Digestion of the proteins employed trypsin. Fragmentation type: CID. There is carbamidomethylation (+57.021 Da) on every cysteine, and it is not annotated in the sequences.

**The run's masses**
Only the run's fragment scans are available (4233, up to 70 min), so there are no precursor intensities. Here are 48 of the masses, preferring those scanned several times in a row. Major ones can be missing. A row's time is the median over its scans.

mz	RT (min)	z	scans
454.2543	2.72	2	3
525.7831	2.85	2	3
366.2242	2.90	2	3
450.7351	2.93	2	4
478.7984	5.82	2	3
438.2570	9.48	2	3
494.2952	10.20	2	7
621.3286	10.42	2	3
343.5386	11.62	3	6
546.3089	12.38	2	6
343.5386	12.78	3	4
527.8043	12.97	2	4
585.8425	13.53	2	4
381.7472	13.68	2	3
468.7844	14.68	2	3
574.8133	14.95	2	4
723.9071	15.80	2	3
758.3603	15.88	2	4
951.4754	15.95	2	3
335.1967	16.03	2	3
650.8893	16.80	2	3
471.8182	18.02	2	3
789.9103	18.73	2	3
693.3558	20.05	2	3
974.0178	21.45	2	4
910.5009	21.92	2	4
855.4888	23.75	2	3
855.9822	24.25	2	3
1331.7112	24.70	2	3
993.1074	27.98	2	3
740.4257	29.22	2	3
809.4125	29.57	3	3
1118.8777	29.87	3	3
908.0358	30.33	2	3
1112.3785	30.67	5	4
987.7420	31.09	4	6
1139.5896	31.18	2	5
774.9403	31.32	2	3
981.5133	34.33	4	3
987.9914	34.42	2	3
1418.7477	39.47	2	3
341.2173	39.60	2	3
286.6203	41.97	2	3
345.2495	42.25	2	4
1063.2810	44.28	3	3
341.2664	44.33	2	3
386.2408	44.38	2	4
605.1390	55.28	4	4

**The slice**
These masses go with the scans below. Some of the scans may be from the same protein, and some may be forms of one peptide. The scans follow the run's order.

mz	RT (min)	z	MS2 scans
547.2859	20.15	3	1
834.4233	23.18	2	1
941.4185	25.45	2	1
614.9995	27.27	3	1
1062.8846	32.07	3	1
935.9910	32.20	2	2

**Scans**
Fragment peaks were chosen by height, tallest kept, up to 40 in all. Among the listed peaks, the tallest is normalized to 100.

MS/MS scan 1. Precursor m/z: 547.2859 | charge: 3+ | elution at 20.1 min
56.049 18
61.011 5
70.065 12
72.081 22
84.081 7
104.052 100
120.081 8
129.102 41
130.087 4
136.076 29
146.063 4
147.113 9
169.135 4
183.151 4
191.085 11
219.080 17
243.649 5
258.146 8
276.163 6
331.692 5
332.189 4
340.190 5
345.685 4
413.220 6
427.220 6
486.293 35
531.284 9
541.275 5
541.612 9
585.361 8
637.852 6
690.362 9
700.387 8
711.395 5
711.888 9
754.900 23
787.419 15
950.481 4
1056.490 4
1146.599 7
Peak labels:
mz,ion
70.065,immonium P
72.081,immonium V
84.081,immonium K-17
104.052,immonium M
120.081,immonium F
129.102,y1-18
130.087,y1-17
136.076,immonium Y
147.113,y1
191.085,a2
219.080,b2
243.649,y4^2+
258.146,y2-18
345.685,b6^2+
427.220,b7^2+
486.293,y4
541.275,prec-18^3+
541.612,prec-17^3+
585.361,y5
637.852,y11^2+
690.362,b6
700.387,y6
711.395,y12^2+
754.900,y13^2+
787.419,y7
950.481,y8
1146.599,y10
Candidates, best first:
1. MSFKPVYSDVPIEK (high)

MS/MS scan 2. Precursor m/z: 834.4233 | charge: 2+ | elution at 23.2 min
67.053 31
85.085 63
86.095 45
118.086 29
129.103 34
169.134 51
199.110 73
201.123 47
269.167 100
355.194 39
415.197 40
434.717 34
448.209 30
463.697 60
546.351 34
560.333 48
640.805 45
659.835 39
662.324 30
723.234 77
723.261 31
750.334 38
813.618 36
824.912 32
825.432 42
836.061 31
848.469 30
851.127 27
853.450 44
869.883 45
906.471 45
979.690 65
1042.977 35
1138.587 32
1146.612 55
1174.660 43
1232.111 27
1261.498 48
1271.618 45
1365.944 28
Peak labels:
mz,ion
86.095,immonium L/I
129.103,y1-18
825.432,prec-18^2+
1146.612,y10
Candidates, best first:
1. (+27.99)-MSFKPVYSDVPIEK (very low)
2. MSFK(+27.99)PVYSDVPIEK (very low)
The fragments leave the site open.

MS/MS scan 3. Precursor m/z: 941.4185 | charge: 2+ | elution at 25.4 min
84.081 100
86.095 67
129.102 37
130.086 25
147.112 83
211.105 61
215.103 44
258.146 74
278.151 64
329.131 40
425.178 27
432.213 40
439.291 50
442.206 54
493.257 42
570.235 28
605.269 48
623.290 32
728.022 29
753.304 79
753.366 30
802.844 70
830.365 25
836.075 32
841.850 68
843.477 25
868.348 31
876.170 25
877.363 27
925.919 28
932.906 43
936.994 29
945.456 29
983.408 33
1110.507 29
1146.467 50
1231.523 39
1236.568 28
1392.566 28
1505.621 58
Peak labels:
mz,ion
84.081,immonium K-17
86.095,immonium L/I
129.102,y1-18
130.086,y1-17
147.112,y1
258.146,b3
278.151,y2
442.206,b5-18
605.269,b6-18
623.290,b6
868.348,y7-18
932.906,prec-17^2+
983.408,y8
1146.467,y9
1505.621,b13
Candidates, best first:
1. SIGMAYIYPCPVDVMK, carrying a calcium ion in place of two protons (+37.947 Da) at an undetermined site (low)

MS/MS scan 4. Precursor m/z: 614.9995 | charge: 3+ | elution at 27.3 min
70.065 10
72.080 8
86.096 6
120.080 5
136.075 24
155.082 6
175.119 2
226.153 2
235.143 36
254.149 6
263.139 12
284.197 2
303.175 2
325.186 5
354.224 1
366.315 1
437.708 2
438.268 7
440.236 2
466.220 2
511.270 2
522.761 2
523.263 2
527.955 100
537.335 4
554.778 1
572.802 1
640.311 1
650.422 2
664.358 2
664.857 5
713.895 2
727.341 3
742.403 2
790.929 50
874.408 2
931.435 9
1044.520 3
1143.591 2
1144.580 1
Peak labels:
mz,ion
70.065,immonium P
72.080,immonium V
86.096,immonium L/I
120.080,immonium F
136.075,immonium Y
155.082,internal-PG
175.119,y1
235.143,a2
254.149,internal-VPG
263.139,b2
284.197,internal-VAL
303.175,y2
325.186,internal-PGVA
437.708,y7^2+
438.268,internal-PGVAL
440.236,y3
466.220,y8^2+
511.270,y4
522.761,y9^2+
523.263,y9^2+ 13C
537.335,internal-PGVALV
640.311,y5
664.358,y12^2+
713.895,y13^2+
727.341,y6
742.403,y14^2+
790.929,y15^2+
874.408,y7
931.435,y8
1044.520,y9
1143.591,y10
Candidates, best first:
1. YVPGVALVLGFSEAHQR (high)

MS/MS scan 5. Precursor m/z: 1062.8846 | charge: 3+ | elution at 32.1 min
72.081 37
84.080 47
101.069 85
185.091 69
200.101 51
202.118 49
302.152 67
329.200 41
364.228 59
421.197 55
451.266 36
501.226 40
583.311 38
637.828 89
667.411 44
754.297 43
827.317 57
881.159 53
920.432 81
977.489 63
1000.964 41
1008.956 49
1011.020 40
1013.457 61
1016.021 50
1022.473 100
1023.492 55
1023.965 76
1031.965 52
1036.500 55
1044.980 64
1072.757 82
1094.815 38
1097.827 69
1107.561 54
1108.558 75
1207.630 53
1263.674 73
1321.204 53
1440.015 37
Peak labels: no ion series assigned
Candidates, best first: not identified

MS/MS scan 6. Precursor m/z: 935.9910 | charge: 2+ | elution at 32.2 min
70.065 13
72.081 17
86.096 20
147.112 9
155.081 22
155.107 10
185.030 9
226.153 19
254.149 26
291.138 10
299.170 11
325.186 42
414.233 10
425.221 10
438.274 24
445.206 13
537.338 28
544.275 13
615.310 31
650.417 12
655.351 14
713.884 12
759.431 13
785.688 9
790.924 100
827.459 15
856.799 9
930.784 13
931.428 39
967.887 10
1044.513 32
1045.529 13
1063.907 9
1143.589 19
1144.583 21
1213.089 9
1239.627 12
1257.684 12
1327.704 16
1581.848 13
Peak labels:
mz,ion
70.065,immonium P
72.081,immonium V
86.096,immonium L/I
155.081,internal-PG
254.149,internal-VPG
291.138,b2
325.186,internal-PGVA
445.206,b4
537.338,internal-PGVALV
544.275,b5
615.310,b6
655.351,y12-18^2+
713.884,y13^2+
790.924,y15^2+
827.459,b8
931.428,y8
1044.513,y9
1143.589,y10
1144.583,y10 13C
1239.627,y11-17
1327.704,y12
Candidates, best first:
1. (+27.99)-YVPGVALVLGFSEAHQR (low)

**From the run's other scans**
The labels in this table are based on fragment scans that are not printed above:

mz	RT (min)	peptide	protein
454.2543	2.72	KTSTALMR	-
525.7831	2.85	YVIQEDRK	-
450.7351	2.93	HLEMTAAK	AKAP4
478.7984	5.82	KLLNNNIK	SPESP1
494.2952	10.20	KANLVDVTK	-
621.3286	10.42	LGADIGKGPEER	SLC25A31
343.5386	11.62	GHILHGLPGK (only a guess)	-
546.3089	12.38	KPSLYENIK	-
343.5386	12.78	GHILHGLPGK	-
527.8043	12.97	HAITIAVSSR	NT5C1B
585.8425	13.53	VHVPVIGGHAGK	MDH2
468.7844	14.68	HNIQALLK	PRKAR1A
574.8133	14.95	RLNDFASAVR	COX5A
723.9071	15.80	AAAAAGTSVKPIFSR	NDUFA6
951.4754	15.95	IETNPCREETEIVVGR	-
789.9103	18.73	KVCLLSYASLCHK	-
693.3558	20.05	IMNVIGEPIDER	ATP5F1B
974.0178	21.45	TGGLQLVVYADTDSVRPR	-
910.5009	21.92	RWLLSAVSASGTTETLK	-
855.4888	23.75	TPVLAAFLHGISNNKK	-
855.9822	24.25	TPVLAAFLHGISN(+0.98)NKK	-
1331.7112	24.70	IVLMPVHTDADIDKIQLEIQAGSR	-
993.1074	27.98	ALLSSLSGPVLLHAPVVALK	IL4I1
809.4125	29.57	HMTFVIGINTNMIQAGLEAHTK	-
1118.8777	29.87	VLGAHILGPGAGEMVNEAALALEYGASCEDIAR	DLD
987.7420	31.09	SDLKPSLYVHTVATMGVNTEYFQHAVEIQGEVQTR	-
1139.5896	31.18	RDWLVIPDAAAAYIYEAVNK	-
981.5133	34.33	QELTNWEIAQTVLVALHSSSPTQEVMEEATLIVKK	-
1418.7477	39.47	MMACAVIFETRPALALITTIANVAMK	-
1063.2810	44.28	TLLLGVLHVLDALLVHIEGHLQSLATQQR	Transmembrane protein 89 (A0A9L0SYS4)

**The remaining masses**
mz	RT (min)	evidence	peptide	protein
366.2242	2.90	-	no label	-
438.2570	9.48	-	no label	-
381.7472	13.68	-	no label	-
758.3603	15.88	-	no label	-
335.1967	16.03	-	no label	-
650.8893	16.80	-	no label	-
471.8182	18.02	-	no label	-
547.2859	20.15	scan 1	MSFKPVYSDVPIEK	-
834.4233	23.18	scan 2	(+27.99)-MSFKPVYSDVPIEK (only a guess)	-
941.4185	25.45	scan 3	SIGMAYIYPCPVDVMK, carrying a calcium ion in place of two protons (+37.947 Da) at an undetermined site (only a guess)	-
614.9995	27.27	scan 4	YVPGVALVLGFSEAHQR	-
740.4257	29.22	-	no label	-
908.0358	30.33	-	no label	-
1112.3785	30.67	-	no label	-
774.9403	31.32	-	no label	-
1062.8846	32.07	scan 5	no label	-
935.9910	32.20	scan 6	(+27.99)-YVPGVALVLGFSEAHQR (only a guess)	-
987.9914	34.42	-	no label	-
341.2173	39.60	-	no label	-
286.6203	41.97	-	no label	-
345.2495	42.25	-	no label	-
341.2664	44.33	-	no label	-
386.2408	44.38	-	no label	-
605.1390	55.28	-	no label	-